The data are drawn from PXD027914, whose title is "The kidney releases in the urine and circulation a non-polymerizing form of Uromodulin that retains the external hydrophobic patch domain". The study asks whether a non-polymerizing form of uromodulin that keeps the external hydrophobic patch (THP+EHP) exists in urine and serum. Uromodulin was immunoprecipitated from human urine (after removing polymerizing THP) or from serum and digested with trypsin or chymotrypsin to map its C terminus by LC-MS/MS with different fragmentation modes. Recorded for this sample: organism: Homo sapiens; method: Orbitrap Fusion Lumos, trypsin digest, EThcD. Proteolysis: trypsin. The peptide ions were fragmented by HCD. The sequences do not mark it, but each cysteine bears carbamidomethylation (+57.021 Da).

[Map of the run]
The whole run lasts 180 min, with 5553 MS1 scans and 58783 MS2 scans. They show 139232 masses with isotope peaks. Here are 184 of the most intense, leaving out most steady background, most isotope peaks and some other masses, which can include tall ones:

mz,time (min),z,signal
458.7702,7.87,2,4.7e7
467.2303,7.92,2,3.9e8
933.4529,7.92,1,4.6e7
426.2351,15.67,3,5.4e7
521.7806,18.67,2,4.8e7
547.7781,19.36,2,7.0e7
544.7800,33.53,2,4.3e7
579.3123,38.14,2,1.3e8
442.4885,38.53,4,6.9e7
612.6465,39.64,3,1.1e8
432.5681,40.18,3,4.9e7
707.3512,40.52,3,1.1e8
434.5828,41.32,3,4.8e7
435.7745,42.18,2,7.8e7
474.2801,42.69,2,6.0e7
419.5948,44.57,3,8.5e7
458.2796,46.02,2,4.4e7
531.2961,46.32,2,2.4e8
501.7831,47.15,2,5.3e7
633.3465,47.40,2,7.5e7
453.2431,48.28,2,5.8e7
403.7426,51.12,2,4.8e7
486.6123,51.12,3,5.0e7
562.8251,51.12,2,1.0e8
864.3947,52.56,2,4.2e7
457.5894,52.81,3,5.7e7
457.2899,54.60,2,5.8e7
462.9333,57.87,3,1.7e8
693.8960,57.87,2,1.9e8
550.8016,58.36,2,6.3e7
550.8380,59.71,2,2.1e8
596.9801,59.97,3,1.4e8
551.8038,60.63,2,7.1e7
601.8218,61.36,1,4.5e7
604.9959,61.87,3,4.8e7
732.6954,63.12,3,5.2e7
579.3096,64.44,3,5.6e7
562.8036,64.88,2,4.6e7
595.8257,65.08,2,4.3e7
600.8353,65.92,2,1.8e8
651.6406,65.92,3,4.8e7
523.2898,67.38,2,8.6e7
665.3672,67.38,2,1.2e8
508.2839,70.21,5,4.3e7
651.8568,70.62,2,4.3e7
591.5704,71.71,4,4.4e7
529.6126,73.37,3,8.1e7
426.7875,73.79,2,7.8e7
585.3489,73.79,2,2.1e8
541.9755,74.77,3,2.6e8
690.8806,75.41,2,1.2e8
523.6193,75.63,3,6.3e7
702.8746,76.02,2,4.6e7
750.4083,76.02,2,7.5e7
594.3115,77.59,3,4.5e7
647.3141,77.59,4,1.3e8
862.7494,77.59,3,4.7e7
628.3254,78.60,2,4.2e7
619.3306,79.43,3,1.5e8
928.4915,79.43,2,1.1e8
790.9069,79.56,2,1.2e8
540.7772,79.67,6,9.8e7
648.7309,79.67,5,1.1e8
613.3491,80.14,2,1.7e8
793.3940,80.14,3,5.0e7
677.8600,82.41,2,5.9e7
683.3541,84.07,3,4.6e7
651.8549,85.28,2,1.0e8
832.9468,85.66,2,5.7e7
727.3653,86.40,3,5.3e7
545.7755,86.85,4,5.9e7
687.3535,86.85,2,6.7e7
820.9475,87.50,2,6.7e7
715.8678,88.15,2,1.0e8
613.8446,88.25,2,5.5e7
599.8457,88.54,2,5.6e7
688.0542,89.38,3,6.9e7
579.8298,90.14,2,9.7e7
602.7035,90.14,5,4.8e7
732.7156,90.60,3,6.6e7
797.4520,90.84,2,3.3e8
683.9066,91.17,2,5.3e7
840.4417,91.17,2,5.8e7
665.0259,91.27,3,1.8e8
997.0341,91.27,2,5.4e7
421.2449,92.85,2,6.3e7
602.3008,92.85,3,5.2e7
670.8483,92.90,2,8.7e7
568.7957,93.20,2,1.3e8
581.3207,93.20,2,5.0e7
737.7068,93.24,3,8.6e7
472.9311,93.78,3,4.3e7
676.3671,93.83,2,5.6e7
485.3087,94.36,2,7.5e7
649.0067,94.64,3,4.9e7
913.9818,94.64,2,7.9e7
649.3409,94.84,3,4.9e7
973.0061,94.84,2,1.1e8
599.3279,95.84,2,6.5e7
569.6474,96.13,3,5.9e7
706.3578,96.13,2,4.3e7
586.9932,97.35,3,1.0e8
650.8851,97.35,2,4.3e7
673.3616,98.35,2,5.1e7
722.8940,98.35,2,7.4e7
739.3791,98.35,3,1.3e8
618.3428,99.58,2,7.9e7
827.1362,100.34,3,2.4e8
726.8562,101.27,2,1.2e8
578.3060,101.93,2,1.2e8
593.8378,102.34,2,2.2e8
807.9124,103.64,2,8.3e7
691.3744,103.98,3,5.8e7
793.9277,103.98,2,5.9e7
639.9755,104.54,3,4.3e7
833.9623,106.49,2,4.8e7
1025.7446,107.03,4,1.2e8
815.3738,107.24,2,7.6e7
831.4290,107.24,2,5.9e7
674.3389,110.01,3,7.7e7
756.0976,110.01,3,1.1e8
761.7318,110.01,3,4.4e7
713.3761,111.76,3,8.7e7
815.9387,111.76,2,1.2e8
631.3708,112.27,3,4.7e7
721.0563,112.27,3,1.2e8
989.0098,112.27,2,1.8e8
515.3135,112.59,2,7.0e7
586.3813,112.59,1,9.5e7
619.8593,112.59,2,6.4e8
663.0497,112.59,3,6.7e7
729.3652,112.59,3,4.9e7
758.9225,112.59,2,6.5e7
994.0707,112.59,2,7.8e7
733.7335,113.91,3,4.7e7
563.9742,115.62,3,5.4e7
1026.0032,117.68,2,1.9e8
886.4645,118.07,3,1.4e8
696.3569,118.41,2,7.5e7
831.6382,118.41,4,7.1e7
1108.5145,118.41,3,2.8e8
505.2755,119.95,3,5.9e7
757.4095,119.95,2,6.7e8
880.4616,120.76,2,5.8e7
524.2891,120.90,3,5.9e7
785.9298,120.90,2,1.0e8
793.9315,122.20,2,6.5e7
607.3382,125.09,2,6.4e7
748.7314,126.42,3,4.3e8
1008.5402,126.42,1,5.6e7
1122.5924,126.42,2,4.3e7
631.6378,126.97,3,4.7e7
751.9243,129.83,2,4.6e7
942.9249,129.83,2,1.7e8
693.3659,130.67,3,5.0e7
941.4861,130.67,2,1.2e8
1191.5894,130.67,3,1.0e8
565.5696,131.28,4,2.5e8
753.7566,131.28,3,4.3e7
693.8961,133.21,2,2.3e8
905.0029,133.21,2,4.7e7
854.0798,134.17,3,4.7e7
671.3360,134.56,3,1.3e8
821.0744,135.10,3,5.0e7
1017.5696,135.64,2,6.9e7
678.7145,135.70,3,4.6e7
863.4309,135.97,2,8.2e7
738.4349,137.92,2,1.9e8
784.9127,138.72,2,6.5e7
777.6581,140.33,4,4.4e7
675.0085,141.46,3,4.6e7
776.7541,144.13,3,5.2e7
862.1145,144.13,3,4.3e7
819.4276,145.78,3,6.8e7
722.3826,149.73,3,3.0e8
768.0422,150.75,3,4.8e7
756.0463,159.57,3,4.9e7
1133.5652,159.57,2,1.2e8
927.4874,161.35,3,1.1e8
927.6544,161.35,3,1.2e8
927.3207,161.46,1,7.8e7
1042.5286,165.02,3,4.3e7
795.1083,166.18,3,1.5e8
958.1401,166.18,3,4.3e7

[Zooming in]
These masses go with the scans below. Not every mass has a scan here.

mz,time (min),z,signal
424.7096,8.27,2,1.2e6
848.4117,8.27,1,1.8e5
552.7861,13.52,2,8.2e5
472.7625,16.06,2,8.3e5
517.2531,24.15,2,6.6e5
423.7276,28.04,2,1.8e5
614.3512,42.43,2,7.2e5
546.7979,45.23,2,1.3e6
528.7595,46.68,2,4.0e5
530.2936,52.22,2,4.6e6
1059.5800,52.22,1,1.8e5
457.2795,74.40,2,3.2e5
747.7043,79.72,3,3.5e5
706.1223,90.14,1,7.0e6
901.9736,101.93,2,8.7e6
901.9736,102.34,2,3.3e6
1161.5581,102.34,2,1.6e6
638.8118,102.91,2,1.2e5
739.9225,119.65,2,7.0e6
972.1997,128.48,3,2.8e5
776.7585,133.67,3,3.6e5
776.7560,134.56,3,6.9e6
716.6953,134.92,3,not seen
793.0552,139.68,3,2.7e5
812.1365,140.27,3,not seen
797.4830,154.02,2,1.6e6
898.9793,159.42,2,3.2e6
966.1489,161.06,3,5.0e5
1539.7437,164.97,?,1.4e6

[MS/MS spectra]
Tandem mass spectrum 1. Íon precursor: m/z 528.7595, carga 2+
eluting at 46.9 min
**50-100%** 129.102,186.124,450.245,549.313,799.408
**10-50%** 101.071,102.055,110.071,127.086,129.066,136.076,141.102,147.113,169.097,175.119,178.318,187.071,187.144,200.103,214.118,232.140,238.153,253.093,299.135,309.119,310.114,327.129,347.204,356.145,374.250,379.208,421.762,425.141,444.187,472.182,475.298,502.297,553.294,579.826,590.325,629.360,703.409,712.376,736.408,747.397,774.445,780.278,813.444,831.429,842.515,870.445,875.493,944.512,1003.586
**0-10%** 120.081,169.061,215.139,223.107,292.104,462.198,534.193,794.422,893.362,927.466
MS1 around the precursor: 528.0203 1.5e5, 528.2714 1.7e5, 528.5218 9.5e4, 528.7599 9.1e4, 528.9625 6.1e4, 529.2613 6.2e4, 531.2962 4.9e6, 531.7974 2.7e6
First choice: EGASYVAFGR
Estimated confidence: very strong
Peak annotations: 175.119: y1 +R, 232.140: y2 +G, 379.208: y3 +F, 450.245: y4 +A, 549.313: y5 +V, 712.376: y6 +Y, 799.408: y7 +S, 870.445: y8 +A, 927.466: y9 +G, 187.071: b2 +EG, 169.061: b2-H2O, 327.129: b4-H2O, 102.055: a1, 120.081: immonium F, 136.076: immonium Y
Probable co-eluting peptide: NVDGHDPEEIKTAIDTARK, charge 4, m/z 528.02; its peaks: 147.113: y1, 214.118: b2, 374.250: y3, 475.298: y4, 590.325: y5, 703.409: y6, 774.445: y7, 875.493: y8, 1003.586: y9

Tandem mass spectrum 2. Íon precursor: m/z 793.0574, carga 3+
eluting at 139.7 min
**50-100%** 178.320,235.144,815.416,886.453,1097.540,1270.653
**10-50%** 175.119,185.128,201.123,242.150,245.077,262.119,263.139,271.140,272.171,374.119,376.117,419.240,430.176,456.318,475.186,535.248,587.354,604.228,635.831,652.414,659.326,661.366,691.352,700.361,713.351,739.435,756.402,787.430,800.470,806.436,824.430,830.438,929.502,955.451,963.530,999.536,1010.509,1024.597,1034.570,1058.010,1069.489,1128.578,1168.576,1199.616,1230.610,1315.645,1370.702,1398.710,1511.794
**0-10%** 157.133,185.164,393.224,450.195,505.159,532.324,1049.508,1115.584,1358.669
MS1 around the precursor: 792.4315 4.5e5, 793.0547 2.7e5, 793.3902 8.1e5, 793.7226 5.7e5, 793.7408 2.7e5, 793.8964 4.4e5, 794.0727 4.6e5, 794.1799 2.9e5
First choice: YVEDEMVLQAAELAGVHEFAR
Estimated confidence: very strong
Peak annotations: 175.119: y1 +R, 393.224: y3 +FA, 659.326: y5 +HE, 815.416: y7 +GV, 886.453: y8 +A, 999.536: y9 +L, 1128.578: y10 +E, 1199.616: y11 +A, 1270.653: y12 +A, 635.831: y12++, 1398.710: y13 +Q, 1511.794: y14 +L, 756.402: y14++, 1058.010: y19++, 263.139: b2 +YV, 691.352: y13-NH3++, 235.144: a2, 157.133: internal LA-CO, 185.128: internal LA, 242.150: internal LQ, 245.077: internal ED, 271.140: internal QAA, 374.119: internal EDE, 376.117: internal DEM, 475.186: internal DEMV, 505.159: internal EDEM

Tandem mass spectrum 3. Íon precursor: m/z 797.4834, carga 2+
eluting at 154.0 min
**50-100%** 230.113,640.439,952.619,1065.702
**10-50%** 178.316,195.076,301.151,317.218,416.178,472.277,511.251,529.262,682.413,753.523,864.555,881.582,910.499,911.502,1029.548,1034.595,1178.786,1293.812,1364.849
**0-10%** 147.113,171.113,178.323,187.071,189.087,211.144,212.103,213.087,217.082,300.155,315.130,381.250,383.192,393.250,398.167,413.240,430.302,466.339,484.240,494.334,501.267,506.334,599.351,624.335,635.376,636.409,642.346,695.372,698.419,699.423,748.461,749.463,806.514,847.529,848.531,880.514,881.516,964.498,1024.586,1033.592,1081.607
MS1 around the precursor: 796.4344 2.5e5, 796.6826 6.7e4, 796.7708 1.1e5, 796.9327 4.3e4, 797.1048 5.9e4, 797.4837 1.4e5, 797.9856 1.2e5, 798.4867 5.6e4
First choice: TQADLLAQLPLLGIK
Estimated confidence: very strong
Peak annotations: 147.113: y1 +K, 317.218: y3 +GI, 430.302: y4 +L, 640.439: y6 +PL, 753.523: y7 +L, 881.582: y8 +Q, 952.619: y9 +A, 1065.702: y10 +L, 1178.786: y11 +L, 1293.812: y12 +D, 1364.849: y13 +A, 230.113: b2 +TQ, 301.151: b3 +A, 416.178: b4 +D, 529.262: b5 +L, 642.346: b6 +L, 864.555: y8-NH3, 212.103: b2-H2O, 213.087: b2-NH3, 398.167: b4-H2O, 511.251: b5-H2O, 624.335: b6-H2O, 695.372: b7-H2O, 501.267: a5, 171.113: internal LG, 187.071: internal AD, 211.144: internal LP, 300.155: internal ADL, 315.130: internal QAD, 381.250: internal PLLG, 413.240: internal ADLL, 494.334: internal PLLGI
Probable co-eluting peptide: SELIRVPDIGSGEGEVIELFVK, charge 3, m/z 796.10; its peaks: 217.082: b2, 393.250: y3, 506.334: y4, 599.351: b5, 635.376: y5, 698.419: b6, 748.461: y6, 847.529: y7, 910.499: b8, 1033.592: y9

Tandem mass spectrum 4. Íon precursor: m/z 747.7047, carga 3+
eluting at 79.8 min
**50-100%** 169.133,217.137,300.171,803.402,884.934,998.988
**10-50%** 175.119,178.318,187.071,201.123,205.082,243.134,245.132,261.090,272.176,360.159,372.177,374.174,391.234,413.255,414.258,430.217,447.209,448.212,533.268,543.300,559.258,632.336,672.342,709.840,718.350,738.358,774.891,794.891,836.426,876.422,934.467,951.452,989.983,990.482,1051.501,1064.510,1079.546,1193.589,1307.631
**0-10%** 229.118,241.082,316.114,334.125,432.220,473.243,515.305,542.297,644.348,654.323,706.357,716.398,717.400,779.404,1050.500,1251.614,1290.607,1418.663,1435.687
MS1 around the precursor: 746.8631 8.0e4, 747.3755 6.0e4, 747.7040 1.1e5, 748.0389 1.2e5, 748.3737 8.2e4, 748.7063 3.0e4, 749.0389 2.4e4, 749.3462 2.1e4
First choice: LMEVYGLQNNKDGFVTQER
Estimated confidence: very strong
Peak annotations: 175.119: y1 +R, 432.220: y3 +QE, 533.268: y4 +T, 632.336: y5 +V, 779.404: y6 +F, 836.426: y7 +G, 951.452: y8 +D, 1079.546: y9 +K, 1193.589: y10 +N, 1307.631: y11 +N, 654.323: y11++, 1435.687: y12 +Q, 718.350: y12++, 774.891: y13++ +L, 803.402: y14++ +G, 884.934: y15++ +Y, 998.988: y17++ +EV, 1064.510: y18++ +M, 245.132: b2 +LM, 374.174: b3 +E, 473.243: b4 +V, 934.467: b8, 1290.607: y11-NH3, 1418.663: y12-NH3, 709.840: y12-NH3++, 794.891: y14-NH3++, 876.422: y15-NH3++, 989.983: y17-H2O++, 990.482: y17-NH3++, 217.137: a2, 201.123: internal VT, 229.118: internal EV, 261.090: internal ME, 360.159: internal MEV

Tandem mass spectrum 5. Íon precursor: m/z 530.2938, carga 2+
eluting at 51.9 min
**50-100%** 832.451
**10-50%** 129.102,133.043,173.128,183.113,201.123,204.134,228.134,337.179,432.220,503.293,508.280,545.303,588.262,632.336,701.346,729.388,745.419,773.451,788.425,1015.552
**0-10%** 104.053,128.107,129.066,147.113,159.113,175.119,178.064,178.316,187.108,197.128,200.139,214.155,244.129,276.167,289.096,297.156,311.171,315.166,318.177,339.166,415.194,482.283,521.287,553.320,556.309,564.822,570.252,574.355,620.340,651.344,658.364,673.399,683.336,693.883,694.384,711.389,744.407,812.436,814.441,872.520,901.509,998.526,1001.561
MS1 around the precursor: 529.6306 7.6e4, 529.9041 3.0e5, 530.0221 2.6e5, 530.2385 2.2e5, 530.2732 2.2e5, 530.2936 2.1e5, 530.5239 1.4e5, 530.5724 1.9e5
First choice: AGVSLENITR
Estimated confidence: very strong
Peak annotations: 175.119: y1 +R, 276.167: y2 +T, 503.293: y4 +NI, 632.336: y5 +E, 745.419: y6 +L, 832.451: y7 +S, 129.066: b2 +AG, 228.134: b3 +V, 315.166: b4 +S, 814.441: y7-H2O, 297.156: b4-H2O, 200.139: a3, 521.287: precursor-H2O++, 244.129: internal GVS
Probable co-eluting peptide: GDNWDGMTGTAGIHR, charge 3, m/z 529.90; its peaks: 482.283: y4, 553.320: y5, 711.389: y7, 812.436: y8

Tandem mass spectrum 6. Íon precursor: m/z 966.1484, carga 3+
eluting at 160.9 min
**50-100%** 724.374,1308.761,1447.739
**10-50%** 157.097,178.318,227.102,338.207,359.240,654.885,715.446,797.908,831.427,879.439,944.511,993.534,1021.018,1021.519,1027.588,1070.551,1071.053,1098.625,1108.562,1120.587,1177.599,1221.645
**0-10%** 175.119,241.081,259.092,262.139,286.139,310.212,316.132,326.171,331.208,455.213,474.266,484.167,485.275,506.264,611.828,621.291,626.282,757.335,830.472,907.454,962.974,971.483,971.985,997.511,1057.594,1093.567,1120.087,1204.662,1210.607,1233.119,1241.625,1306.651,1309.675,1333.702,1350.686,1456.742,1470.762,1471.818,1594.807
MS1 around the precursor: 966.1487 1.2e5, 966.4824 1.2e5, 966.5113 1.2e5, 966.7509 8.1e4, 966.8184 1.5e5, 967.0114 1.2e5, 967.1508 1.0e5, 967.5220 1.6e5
First choice: GVEEQDVVVQVEDHEFLLPIDMIDK
Estimated confidence: very strong
Peak annotations: 262.139: y2 +DK, 506.264: y4 +MI, 621.291: y5 +D, 831.427: y7 +PI, 944.511: y8 +L, 1057.594: y9 +L, 1204.662: y10 +F, 1333.702: y11 +E, 1470.762: y12 +H, 907.454: y15++ +VED, 971.483: y16++ +Q, 1021.018: y17++ +V, 1070.551: y18++ +V, 1120.087: y19++ +V, 1177.599: y20++ +D, 1241.625: y21++ +Q, 157.097: b2 +GV, 286.139: b3 +E, 757.335: b7, 962.974: y16-NH3++, 1233.119: y21-NH3++, 326.171: internal PID, 971.985: y16++ isotope, 1021.519: y17++ isotope, 1071.053: y18++ isotope, 1120.587: y19++ isotope

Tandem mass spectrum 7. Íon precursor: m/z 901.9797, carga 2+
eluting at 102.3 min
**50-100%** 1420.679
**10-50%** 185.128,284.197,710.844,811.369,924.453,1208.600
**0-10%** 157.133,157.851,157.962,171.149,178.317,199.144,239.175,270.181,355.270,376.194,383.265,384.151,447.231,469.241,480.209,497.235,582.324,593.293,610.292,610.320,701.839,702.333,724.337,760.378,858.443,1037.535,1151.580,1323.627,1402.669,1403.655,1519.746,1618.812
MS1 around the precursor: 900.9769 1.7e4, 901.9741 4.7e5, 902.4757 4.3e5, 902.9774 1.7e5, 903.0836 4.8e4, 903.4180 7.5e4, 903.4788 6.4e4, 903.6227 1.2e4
First choice: IAVVPDGNLISNYANSR
Estimated confidence: strong
Peak annotations: 376.194: y3 +NSR, 447.231: y4 +A, 610.292: y5 +Y, 724.337: y6 +N, 811.369: y7 +S, 924.453: y8 +I, 1037.535: y9 +L, 1151.580: y10 +N, 1208.600: y11 +G, 1323.627: y12 +D, 1420.679: y13 +P, 710.844: y13++, 1519.746: y14 +V, 760.378: y14++, 1618.812: y15 +V, 185.128: b2 +IA, 284.197: b3 +V, 383.265: b4 +V, 1402.669: y13-H2O, 1403.655: y13-NH3, 701.839: y13-H2O++, 702.333: y13-NH3++, 157.133: a2, 355.270: a4, 171.149: internal VV-CO, 199.144: internal VV, 270.181: internal AVV, 384.151: internal PDGN, 497.235: internal PDGNL, 610.320: internal PDGNLI

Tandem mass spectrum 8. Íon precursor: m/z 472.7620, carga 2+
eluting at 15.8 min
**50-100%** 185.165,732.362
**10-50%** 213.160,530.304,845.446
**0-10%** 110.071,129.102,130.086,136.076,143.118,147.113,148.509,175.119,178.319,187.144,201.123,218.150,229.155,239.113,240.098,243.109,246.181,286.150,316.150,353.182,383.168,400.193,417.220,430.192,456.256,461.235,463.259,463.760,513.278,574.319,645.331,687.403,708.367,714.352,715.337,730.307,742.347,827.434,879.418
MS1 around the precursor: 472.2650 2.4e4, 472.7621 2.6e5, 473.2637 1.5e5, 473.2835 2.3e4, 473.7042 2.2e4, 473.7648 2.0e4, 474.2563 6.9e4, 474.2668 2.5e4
First choice: VISDINQR
Estimated confidence: very strong
Peak annotations: 175.119: y1 +R, 417.220: y3 +NQ, 530.304: y4 +I, 645.331: y5 +D, 732.362: y6 +S, 845.446: y7 +I, 213.160: b2 +VI, 286.150: y2-NH3, 400.193: y3-NH3, 513.278: y4-NH3, 714.352: y6-H2O, 715.337: y6-NH3, 827.434: y7-H2O, 185.165: a2, 463.760: precursor-H2O++, 201.123: internal IS, 243.109: internal NQ, 316.150: internal ISD, 430.192: internal SDIN

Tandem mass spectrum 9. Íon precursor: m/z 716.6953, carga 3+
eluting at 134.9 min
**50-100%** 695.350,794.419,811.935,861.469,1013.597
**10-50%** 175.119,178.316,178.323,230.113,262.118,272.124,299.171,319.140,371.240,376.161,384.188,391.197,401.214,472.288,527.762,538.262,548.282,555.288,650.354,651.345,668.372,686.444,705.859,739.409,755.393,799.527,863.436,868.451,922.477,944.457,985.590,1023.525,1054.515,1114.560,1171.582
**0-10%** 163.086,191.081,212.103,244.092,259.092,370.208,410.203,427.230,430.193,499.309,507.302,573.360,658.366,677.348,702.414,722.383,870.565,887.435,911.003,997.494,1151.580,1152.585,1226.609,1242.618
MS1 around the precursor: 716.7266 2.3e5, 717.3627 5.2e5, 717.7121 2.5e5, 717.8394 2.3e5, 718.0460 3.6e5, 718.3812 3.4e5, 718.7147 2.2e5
First choice: QGLQQLAEEGATQVFFPER
Estimated confidence: very strong
Peak annotations: 175.119: y1 +R, 401.214: y3 +PE, 548.282: y4 +F, 695.350: y5 +F, 794.419: y6 +V, 922.477: y7 +Q, 1023.525: y8 +T, 1151.580: y10 +GA, 299.171: b3 +QGL, 427.230: b4 +Q, 555.288: b5 +Q, 668.372: b6 +L, 739.409: b7 +A, 868.451: b8 +E, 997.494: b9 +E, 1054.515: b10 +G, 1226.609: b12 +AT, 384.188: y3-NH3, 410.203: b4-NH3, 538.262: b5-NH3, 651.345: b6-NH3, 722.383: b7-NH3, 212.103: internal TQ-H2O, 230.113: internal TQ, 259.092: internal EE, 370.208: internal LQQ, 1152.585: y10 isotope

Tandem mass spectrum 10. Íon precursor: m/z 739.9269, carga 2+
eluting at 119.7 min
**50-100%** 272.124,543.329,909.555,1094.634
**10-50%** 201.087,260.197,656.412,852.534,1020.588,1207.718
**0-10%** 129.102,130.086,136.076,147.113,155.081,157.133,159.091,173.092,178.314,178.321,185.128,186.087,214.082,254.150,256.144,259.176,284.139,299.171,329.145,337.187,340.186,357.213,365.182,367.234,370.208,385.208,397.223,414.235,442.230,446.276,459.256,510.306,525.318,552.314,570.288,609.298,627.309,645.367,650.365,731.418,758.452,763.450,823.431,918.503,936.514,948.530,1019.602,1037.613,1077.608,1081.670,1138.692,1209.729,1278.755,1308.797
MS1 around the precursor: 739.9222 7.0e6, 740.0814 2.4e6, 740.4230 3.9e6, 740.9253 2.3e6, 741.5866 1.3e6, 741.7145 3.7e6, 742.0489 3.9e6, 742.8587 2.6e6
First choice: AEALGQGPVLPWLK
Estimated confidence: strong
Peak annotations: 147.113: y1 +K, 260.197: y2 +L, 446.276: y3 +W, 543.329: y4 +P, 656.412: y5 +L, 852.534: y7 +PV, 909.555: y8 +G, 1037.613: y9 +Q, 1094.634: y10 +G, 1207.718: y11 +L, 1278.755: y12 +A, 201.087: b2 +AE, 272.124: b3 +A, 385.208: b4 +L, 442.230: b5 +G, 570.288: b6 +Q, 627.309: b7 +G, 823.431: b9 +PV, 936.514: b10 +L, 129.102: y1-H2O, 130.086: y1-NH3, 525.318: y4-H2O, 1020.588: y9-NH3, 1077.608: y10-NH3, 609.298: b7-H2O, 918.503: b10-H2O, 173.092: a2, 357.213: a4, 414.235: a5, 155.081: internal GP, 157.133: internal AL-CO, 185.128: internal AL, 186.087: internal GQ, 254.150: internal GPV, 256.144: internal PW-CO, 284.139: internal PW, 299.171: internal LGQ, 367.234: internal GPVL, 370.208: internal ALGQ, 397.223: internal LPW, 510.306: internal LPWL, 159.091: immonium W

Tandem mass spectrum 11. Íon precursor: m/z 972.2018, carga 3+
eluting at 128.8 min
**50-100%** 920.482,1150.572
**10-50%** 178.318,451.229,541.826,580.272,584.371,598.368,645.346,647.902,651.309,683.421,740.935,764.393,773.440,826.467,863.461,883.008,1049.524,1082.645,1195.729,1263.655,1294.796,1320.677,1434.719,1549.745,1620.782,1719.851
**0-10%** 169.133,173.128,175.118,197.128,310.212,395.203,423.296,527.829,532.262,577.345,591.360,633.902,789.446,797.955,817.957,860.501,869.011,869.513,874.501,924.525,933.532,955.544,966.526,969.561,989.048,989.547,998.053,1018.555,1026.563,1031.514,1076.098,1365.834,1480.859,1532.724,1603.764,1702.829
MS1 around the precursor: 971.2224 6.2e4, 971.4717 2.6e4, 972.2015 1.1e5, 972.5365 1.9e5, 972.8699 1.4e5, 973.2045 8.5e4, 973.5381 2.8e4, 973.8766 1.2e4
First choice: SIGHHLKPVLIVADNGLTEGVLAEFER
Estimated confidence: very strong
Peak annotations: 175.118: y1 +R, 451.229: y3 +FE, 580.272: y4 +E, 651.309: y5 +A, 764.393: y6 +L, 863.461: y7 +V, 920.482: y8 +G, 1049.524: y9 +E, 1150.572: y10 +T, 1263.655: y11 +L, 1320.677: y12 +G, 1434.719: y13 +N, 1549.745: y14 +D, 1620.782: y15 +A, 1719.851: y16 +V, 395.203: b4, 532.262: b5 +H, 645.346: b6 +L, 773.440: b7 +K, 969.561: b9 +PV, 1082.645: b10 +L, 541.826: b10++, 1195.729: b11 +I, 598.368: b11++, 1294.796: b12 +V, 647.902: b12++, 1365.834: b13 +A, 683.421: b13++, 1480.859: b14 +D, 740.935: b14++, 797.955: b15++ +N, 826.467: b16++ +G, 883.008: b17++ +L, 933.532: b18++ +T, 998.053: b19++ +E, 1026.563: b20++ +G, 1076.098: b21++ +V, 1031.514: y9-H2O, 1532.724: y14-NH3, 1603.764: y15-NH3, 1702.829: y16-NH3, 789.446: b15-NH3++, 817.957: b16-NH3++, 874.501: b17-NH3++, 924.525: b18-H2O++, 989.048: b19-H2O++, 989.547: b19-NH3++, 173.128: a2, 966.526: precursor-NH3+++, 169.133: internal PV-CO, 197.128: internal PV, 310.212: internal PVL, 423.296: internal PVLI

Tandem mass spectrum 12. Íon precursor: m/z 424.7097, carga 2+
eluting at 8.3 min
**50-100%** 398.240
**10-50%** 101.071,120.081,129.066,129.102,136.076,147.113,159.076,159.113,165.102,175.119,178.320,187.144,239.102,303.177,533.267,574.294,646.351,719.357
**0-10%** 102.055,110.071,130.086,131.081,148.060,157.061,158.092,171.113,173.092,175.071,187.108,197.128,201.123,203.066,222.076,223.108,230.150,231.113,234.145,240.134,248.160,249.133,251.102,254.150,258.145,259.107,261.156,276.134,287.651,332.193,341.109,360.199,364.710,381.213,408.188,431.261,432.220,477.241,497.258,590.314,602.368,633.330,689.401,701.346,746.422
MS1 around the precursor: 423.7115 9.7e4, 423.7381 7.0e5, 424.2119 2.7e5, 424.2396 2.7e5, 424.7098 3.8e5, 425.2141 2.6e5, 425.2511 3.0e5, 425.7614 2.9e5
First choice: SDLTEQR
Estimated confidence: strong
Peak annotations: 175.119: y1 +R, 303.177: y2 +Q, 432.220: y3 +E, 533.267: y4 +T, 646.351: y5 +L, 203.066: b2 +SD, 158.092: y1-NH3, 175.071: a2, 101.071: immonium Q, 102.055: immonium E

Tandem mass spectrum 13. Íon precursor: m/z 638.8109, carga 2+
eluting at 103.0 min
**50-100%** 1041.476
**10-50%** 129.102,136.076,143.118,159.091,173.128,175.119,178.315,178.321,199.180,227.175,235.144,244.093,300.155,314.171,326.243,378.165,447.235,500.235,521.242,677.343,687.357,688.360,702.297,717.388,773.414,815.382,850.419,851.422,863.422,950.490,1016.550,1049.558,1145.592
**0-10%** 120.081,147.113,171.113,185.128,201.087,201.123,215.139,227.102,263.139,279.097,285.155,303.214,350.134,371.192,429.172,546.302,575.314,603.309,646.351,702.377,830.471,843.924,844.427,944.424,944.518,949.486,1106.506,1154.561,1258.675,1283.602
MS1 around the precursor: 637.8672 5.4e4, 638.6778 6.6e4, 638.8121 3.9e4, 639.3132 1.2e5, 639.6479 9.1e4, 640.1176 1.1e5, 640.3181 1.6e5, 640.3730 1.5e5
First choice: GINEWMVNWK
Estimated confidence: strong
Peak annotations: 147.113: y1 +K, 447.235: y3 +NW, 546.302: y4 +V, 677.343: y5 +M, 863.422: y6 +W, 1106.506: y8 +NE, 171.113: b2 +GI, 285.155: b3 +N, 944.424: b8, 129.102: y1-H2O, 143.118: a2, 159.091: immonium W
Probable co-eluting peptide: LIGADNAIEWIAAGKENK, charge 3, m/z 638.34; its peaks: 227.175: b2, 575.314: y5, 646.351: y6, 717.388: y7, 830.471: y8, 1016.550: y9, 1145.592: y10, 1258.675: y11

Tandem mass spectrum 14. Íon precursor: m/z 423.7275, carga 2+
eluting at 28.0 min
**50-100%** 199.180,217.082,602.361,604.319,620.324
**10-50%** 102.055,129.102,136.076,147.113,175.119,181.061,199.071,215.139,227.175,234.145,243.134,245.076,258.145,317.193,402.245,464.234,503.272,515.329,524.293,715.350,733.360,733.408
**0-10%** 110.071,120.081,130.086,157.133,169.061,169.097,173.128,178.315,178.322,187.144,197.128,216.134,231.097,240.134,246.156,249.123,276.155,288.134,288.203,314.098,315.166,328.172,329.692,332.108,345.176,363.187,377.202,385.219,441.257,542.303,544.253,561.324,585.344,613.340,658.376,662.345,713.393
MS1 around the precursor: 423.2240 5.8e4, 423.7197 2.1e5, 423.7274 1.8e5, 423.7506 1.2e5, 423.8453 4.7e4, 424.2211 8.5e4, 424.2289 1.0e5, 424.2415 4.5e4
First choice: LETWAAR
Estimated confidence: very strong
Peak annotations: 175.119: y1 +R, 246.156: y2 +A, 317.193: y3 +A, 503.272: y4 +W, 604.319: y5 +T, 733.360: y6 +E, 243.134: b2 +LE, 715.350: y6-H2O, 215.139: a2, 102.055: immonium E
Probable co-eluting peptide: RGGGLTAPALTEK, charge 3, m/z 424.24; its peaks: 147.113: y1, 276.155: y2, 328.172: b4, 377.202: y3, 441.257: b5, 542.303: b6, 561.324: y5, 613.340: b7, 658.376: y6

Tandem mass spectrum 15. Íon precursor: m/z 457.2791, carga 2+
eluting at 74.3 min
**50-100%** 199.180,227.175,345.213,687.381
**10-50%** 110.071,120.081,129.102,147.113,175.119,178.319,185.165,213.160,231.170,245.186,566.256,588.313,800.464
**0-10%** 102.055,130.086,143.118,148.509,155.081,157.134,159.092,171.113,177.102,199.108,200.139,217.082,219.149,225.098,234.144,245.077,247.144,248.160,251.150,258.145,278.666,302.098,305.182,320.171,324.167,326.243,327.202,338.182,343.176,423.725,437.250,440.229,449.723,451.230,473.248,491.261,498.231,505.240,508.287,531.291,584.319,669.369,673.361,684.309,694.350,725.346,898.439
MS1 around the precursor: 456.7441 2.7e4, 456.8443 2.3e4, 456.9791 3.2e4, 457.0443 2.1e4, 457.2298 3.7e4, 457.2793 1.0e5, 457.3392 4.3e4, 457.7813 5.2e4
First choice: LLVGWPTK
Estimated confidence: very strong
Peak annotations: 147.113: y1 +K, 248.160: y2 +T, 345.213: y3 +P, 531.291: y4 +W, 588.313: y5 +G, 687.381: y6 +V, 800.464: y7 +L, 227.175: b2 +LL, 326.243: b3 +V, 129.102: y1-H2O, 130.086: y1-NH3, 327.202: y3-H2O, 669.369: y6-H2O, 199.180: a2, 171.113: internal PT-CO, 185.165: internal LV-CO, 199.108: internal PT, 213.160: internal LV, 343.176: internal VGW, 440.229: internal VGWP, 159.092: immonium W

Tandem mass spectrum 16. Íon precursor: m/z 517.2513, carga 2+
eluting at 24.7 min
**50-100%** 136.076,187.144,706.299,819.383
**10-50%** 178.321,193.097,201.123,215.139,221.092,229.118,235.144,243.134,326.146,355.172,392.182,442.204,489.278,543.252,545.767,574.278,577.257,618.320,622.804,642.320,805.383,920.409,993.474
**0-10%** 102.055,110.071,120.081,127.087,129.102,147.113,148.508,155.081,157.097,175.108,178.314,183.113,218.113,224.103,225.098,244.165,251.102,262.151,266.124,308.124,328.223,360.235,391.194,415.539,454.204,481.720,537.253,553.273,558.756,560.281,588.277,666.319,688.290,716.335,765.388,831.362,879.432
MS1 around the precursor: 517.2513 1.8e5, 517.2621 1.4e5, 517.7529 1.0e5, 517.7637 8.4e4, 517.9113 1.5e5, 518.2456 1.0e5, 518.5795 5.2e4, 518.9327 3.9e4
First choice: IDYVTSHQA
Estimated confidence: very strong
Peak annotations: 218.113: y2 +QA, 355.172: y3 +H, 442.204: y4 +S, 543.252: y5 +T, 642.320: y6 +V, 805.383: y7 +Y, 920.409: y8 +D, 229.118: b2 +ID, 392.182: b3 +Y, 201.123: a2, 326.146: internal TSH, 454.204: internal TSHQ, 110.071: immonium H, 136.076: immonium Y

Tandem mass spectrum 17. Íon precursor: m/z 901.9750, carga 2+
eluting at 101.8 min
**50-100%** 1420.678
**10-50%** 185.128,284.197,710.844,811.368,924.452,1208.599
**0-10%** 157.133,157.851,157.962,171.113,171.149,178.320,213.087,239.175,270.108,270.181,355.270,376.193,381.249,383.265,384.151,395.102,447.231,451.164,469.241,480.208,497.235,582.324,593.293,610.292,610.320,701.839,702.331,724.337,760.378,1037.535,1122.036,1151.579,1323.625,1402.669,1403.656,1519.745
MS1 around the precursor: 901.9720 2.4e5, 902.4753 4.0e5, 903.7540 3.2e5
The same precursor as scan 7. The peaks in common include scan 7's y9, y10, y11, y12, y13, y13++, y14 and y14++.
First choice: IAVVPDGNLISNYANSR
Estimated confidence: very strong
Peak annotations: 376.193: y3 +NSR, 447.231: y4 +A, 610.292: y5 +Y, 724.337: y6 +N, 811.368: y7 +S, 924.452: y8 +I, 1037.535: y9 +L, 1151.579: y10 +N, 1208.599: y11 +G, 1323.625: y12 +D, 1420.678: y13 +P, 710.844: y13++, 1519.745: y14 +V, 760.378: y14++, 185.128: b2 +IA, 284.197: b3 +V, 383.265: b4 +V, 1402.669: y13-H2O, 1403.656: y13-NH3, 701.839: y13-H2O++, 702.331: y13-NH3++, 157.133: a2, 355.270: a4, 171.113: internal AV, 213.087: internal PD, 270.108: internal PDG, 270.181: internal AVV, 384.151: internal PDGN, 497.235: internal PDGNL, 610.320: internal PDGNLI

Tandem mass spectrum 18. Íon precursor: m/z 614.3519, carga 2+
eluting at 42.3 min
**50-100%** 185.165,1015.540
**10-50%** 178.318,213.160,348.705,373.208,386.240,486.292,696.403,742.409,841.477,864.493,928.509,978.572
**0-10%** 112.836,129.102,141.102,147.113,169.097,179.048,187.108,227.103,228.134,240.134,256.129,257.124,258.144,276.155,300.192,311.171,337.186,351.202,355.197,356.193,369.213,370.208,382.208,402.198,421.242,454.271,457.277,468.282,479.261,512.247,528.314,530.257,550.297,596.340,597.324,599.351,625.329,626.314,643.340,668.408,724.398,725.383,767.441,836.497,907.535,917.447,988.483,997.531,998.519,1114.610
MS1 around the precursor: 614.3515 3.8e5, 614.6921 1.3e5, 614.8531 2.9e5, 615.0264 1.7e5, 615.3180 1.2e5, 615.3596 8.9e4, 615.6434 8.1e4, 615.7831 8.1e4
First choice: LVSSVQQLPEK
Estimated confidence: very strong
Peak annotations: 147.113: y1 +K, 276.155: y2 +E, 373.208: y3 +P, 841.477: y7, 421.242: y7++, 928.509: y8 +S, 1015.540: y9 +S, 1114.610: y10 +V, 213.160: b2 +LV, 300.192: b3 +S, 486.292: b5 +SV, 742.409: b7 +QQ, 129.102: y1-H2O, 258.144: y2-H2O, 355.197: y3-H2O, 997.531: y9-H2O, 998.519: y9-NH3, 369.213: b4-H2O, 468.282: b5-H2O, 596.340: b6-H2O, 597.324: b6-NH3, 724.398: b7-H2O, 725.383: b7-NH3, 185.165: a2, 169.097: internal VS-H2O, 187.108: internal VS, 227.103: internal PE, 228.134: internal VQ, 257.124: internal QQ, 356.193: internal VQQ, 370.208: internal QQL, 402.198: internal SSVQ

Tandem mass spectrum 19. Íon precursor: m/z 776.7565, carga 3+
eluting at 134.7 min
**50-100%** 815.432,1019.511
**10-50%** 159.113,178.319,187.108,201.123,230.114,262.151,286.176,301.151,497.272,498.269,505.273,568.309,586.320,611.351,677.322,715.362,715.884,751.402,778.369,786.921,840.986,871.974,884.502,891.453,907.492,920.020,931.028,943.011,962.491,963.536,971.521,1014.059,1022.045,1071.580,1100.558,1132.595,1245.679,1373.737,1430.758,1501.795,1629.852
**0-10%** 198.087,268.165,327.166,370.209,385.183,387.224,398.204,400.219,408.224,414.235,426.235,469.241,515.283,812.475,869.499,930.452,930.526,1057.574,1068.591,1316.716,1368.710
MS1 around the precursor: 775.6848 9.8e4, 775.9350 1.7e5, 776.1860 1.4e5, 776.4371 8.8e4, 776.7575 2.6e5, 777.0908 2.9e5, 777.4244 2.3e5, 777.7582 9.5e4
First choice: SVVTGAAIGAAGGALLGALTGDKDSR
Estimated confidence: weak
Not ruled out: SVVTGAALGAAGGALLGALTGDKDSR [weak]
I/L variants: identical fragment masses.
Peak annotations, assuming the first: 262.151: y2 +SR, 505.273: y4 +KD, 677.322: y6 +GD, 778.369: y7 +T, 891.453: y8 +L, 962.491: y9 +A, 1019.511: y10 +G, 1132.595: y11 +L, 1245.679: y12 +L, 1316.716: y13 +A, 1373.737: y14 +G, 1430.758: y15 +G, 715.884: y15++, 1501.795: y16 +A, 751.402: y16++, 786.921: y17++ +A, 1629.852: y18 +G, 815.432: y18++, 871.974: y19++ +I, 907.492: y20++ +A, 943.011: y21++ +A, 971.521: y22++ +G, 1022.045: y23++ +T, 1071.580: y24++ +V, 187.108: b2 +SV, 286.176: b3 +V, 387.224: b4 +T, 515.283: b6 +GA, 586.320: b7 +A, 268.165: b3-H2O, 426.235: b5-H2O, 497.272: b6-H2O, 568.309: b7-H2O, 159.113: a2, 201.123: internal VT, 230.114: internal TGA, 301.151: internal GDK

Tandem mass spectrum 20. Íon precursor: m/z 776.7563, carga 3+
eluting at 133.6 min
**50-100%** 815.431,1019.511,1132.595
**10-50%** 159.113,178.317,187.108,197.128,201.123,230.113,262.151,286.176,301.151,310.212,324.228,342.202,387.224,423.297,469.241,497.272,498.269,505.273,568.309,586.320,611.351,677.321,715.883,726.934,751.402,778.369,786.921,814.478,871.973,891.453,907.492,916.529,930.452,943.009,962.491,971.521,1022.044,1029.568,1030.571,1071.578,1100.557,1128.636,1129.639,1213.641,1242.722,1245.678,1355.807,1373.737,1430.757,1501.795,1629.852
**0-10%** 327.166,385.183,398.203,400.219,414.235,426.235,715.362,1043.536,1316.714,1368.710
First choice: SVVTGAAIGAAGGALLGALTGDKDSR
Estimated confidence: weak
Not ruled out: SVVTGAALGAAGGALLGALTGDKDSR [weak]
I/L variants: identical fragment masses.
Peak annotations, assuming the first: 262.151: y2 +SR, 505.273: y4 +KD, 677.321: y6 +GD, 778.369: y7 +T, 891.453: y8 +L, 962.491: y9 +A, 1019.511: y10 +G, 1132.595: y11 +L, 1245.678: y12 +L, 1316.714: y13 +A, 1373.737: y14 +G, 1430.757: y15 +G, 715.883: y15++, 1501.795: y16 +A, 751.402: y16++, 786.921: y17++ +A, 1629.852: y18 +G, 815.431: y18++, 871.973: y19++ +I, 907.492: y20++ +A, 943.009: y21++ +A, 971.521: y22++ +G, 1022.044: y23++ +T, 1071.578: y24++ +V, 187.108: b2 +SV, 286.176: b3 +V, 387.224: b4 +T, 586.320: b7 +GAA, 426.235: b5-H2O, 497.272: b6-H2O, 568.309: b7-H2O, 159.113: a2, 201.123: internal VT, 230.113: internal TGA, 301.151: internal GDK
Probable co-eluting peptide: VPLLVNTGLLADVAR, charge 2, m/z 775.97; its peaks: 197.128: b2, 310.212: b3, 423.297: b4, 814.478: y8, 1029.568: y10, 1128.636: y11

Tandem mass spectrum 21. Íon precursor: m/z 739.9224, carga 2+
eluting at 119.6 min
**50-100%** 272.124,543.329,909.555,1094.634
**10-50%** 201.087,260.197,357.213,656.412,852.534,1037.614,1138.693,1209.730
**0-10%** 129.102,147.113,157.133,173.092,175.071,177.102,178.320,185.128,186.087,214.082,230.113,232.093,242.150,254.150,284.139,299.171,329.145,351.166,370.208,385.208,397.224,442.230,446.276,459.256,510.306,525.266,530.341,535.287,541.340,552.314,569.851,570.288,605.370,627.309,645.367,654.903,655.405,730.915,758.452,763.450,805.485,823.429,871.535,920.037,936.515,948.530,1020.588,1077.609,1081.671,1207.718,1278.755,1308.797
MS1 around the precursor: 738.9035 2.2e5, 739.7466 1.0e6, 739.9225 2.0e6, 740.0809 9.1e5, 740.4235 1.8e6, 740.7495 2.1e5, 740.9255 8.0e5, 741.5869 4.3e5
The same precursor as scan 10 and at about the same time. Shared peaks include that scan's y4, y5, y7, y8, y9, y10, y11 and y12.
First choice: AEALGQGPVLPWLK
Estimated confidence: very strong
Peak annotations: 147.113: y1 +K, 260.197: y2 +L, 446.276: y3 +W, 543.329: y4 +P, 656.412: y5 +L, 852.534: y7 +PV, 909.555: y8 +G, 1037.614: y9 +Q, 1094.634: y10 +G, 1207.718: y11 +L, 1278.755: y12 +A, 201.087: b2 +AE, 272.124: b3 +A, 385.208: b4 +L, 442.230: b5 +G, 570.288: b6 +Q, 627.309: b7 +G, 823.429: b9 +PV, 936.515: b10 +L, 129.102: y1-H2O, 1020.588: y9-NH3, 1077.609: y10-NH3, 173.092: a2, 357.213: a4, 730.915: precursor-H2O++, 157.133: internal AL-CO, 185.128: internal AL, 186.087: internal GQ, 242.150: internal ALG, 254.150: internal GPV, 284.139: internal PW, 299.171: internal LGQ, 370.208: internal ALGQ, 397.224: internal LPW, 510.306: internal LPWL

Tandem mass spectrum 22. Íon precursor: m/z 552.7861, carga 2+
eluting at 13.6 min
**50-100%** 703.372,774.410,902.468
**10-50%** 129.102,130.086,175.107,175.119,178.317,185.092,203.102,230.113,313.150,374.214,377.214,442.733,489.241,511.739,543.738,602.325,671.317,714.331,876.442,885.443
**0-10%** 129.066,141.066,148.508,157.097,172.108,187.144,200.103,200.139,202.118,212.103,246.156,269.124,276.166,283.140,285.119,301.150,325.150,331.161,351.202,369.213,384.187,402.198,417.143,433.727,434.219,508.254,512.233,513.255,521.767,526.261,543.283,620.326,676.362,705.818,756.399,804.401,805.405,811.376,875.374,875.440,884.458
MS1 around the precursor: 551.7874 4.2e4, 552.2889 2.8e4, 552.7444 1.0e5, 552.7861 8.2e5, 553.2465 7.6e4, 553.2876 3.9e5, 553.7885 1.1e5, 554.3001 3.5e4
First choice: TTQATLDQAR
Estimated confidence: very strong
Peak annotations: 175.119: y1 +R, 246.156: y2 +A, 374.214: y3 +Q, 489.241: y4 +D, 602.325: y5 +L, 703.372: y6 +T, 774.410: y7 +A, 902.468: y8 +Q, 203.102: b2 +TT, 331.161: b3 +Q, 402.198: b4 +A, 756.399: y7-H2O, 884.458: y8-H2O, 885.443: y8-NH3, 442.733: y8-H2O++, 185.092: b2-H2O, 313.150: b3-H2O, 384.187: b4-H2O, 714.331: b7-NH3, 175.107: a2, 172.108: internal QA-CO, 200.103: internal QA, 202.118: internal TQ-CO, 212.103: internal TQ-H2O, 230.113: internal TQ, 283.140: internal TQA-H2O, 301.150: internal TQA

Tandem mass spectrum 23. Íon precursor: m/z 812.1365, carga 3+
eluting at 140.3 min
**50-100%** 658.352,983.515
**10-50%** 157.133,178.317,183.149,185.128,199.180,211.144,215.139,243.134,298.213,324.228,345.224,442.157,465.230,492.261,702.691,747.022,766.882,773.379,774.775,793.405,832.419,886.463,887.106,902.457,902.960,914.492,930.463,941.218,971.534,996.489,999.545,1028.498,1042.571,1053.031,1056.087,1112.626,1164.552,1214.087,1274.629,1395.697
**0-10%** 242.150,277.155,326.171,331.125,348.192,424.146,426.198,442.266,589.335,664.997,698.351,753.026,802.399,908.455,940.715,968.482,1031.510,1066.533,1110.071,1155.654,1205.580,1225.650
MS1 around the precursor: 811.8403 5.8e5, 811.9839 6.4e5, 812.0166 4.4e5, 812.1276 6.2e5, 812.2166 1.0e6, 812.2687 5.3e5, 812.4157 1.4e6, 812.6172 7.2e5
First choice: LPILGIELPRPAKPLLDYMER
Estimated confidence: weak
Peak annotations: 914.492: y15++, 999.545: y17++ +GI, 1056.087: y18++ +L, 1112.626: y19++ +I, 211.144: b2 +LP, 324.228: b3 +I, 183.149: a2

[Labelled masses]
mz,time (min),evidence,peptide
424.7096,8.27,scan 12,SDLTEQR
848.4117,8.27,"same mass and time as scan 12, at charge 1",SDLTEQR
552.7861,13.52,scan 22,TTQATLDQAR
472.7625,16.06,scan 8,VISDINQR
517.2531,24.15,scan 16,IDYVTSHQA
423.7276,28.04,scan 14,LETWAAR
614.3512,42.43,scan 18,LVSSVQQLPEK
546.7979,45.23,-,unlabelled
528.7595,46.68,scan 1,EGASYVAFGR
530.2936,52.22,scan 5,AGVSLENITR
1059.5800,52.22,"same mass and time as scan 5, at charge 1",AGVSLENITR
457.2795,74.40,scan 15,LLVGWPTK
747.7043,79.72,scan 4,LMEVYGLQNNKDGFVTQER
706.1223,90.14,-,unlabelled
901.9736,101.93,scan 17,IAVVPDGNLISNYANSR
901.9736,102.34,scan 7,IAVVPDGNLISNYANSR
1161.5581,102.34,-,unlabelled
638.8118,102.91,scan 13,GINEWMVNWK
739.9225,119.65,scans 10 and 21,AEALGQGPVLPWLK
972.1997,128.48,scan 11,SIGHHLKPVLIVADNGLTEGVLAEFER
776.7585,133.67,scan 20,SVVTGAAIGAAGGALLGALTGDKDSR (I or L uncertain)
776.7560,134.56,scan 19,SVVTGAAIGAAGGALLGALTGDKDSR (I or L uncertain)
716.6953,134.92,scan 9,QGLQQLAEEGATQVFFPER
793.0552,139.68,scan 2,YVEDEMVLQAAELAGVHEFAR
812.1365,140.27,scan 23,LPILGIELPRPAKPLLDYMER (uncertain)
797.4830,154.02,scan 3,TQADLLAQLPLLGIK
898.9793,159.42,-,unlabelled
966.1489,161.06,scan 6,GVEEQDVVVQVEDHEFLLPIDMIDK
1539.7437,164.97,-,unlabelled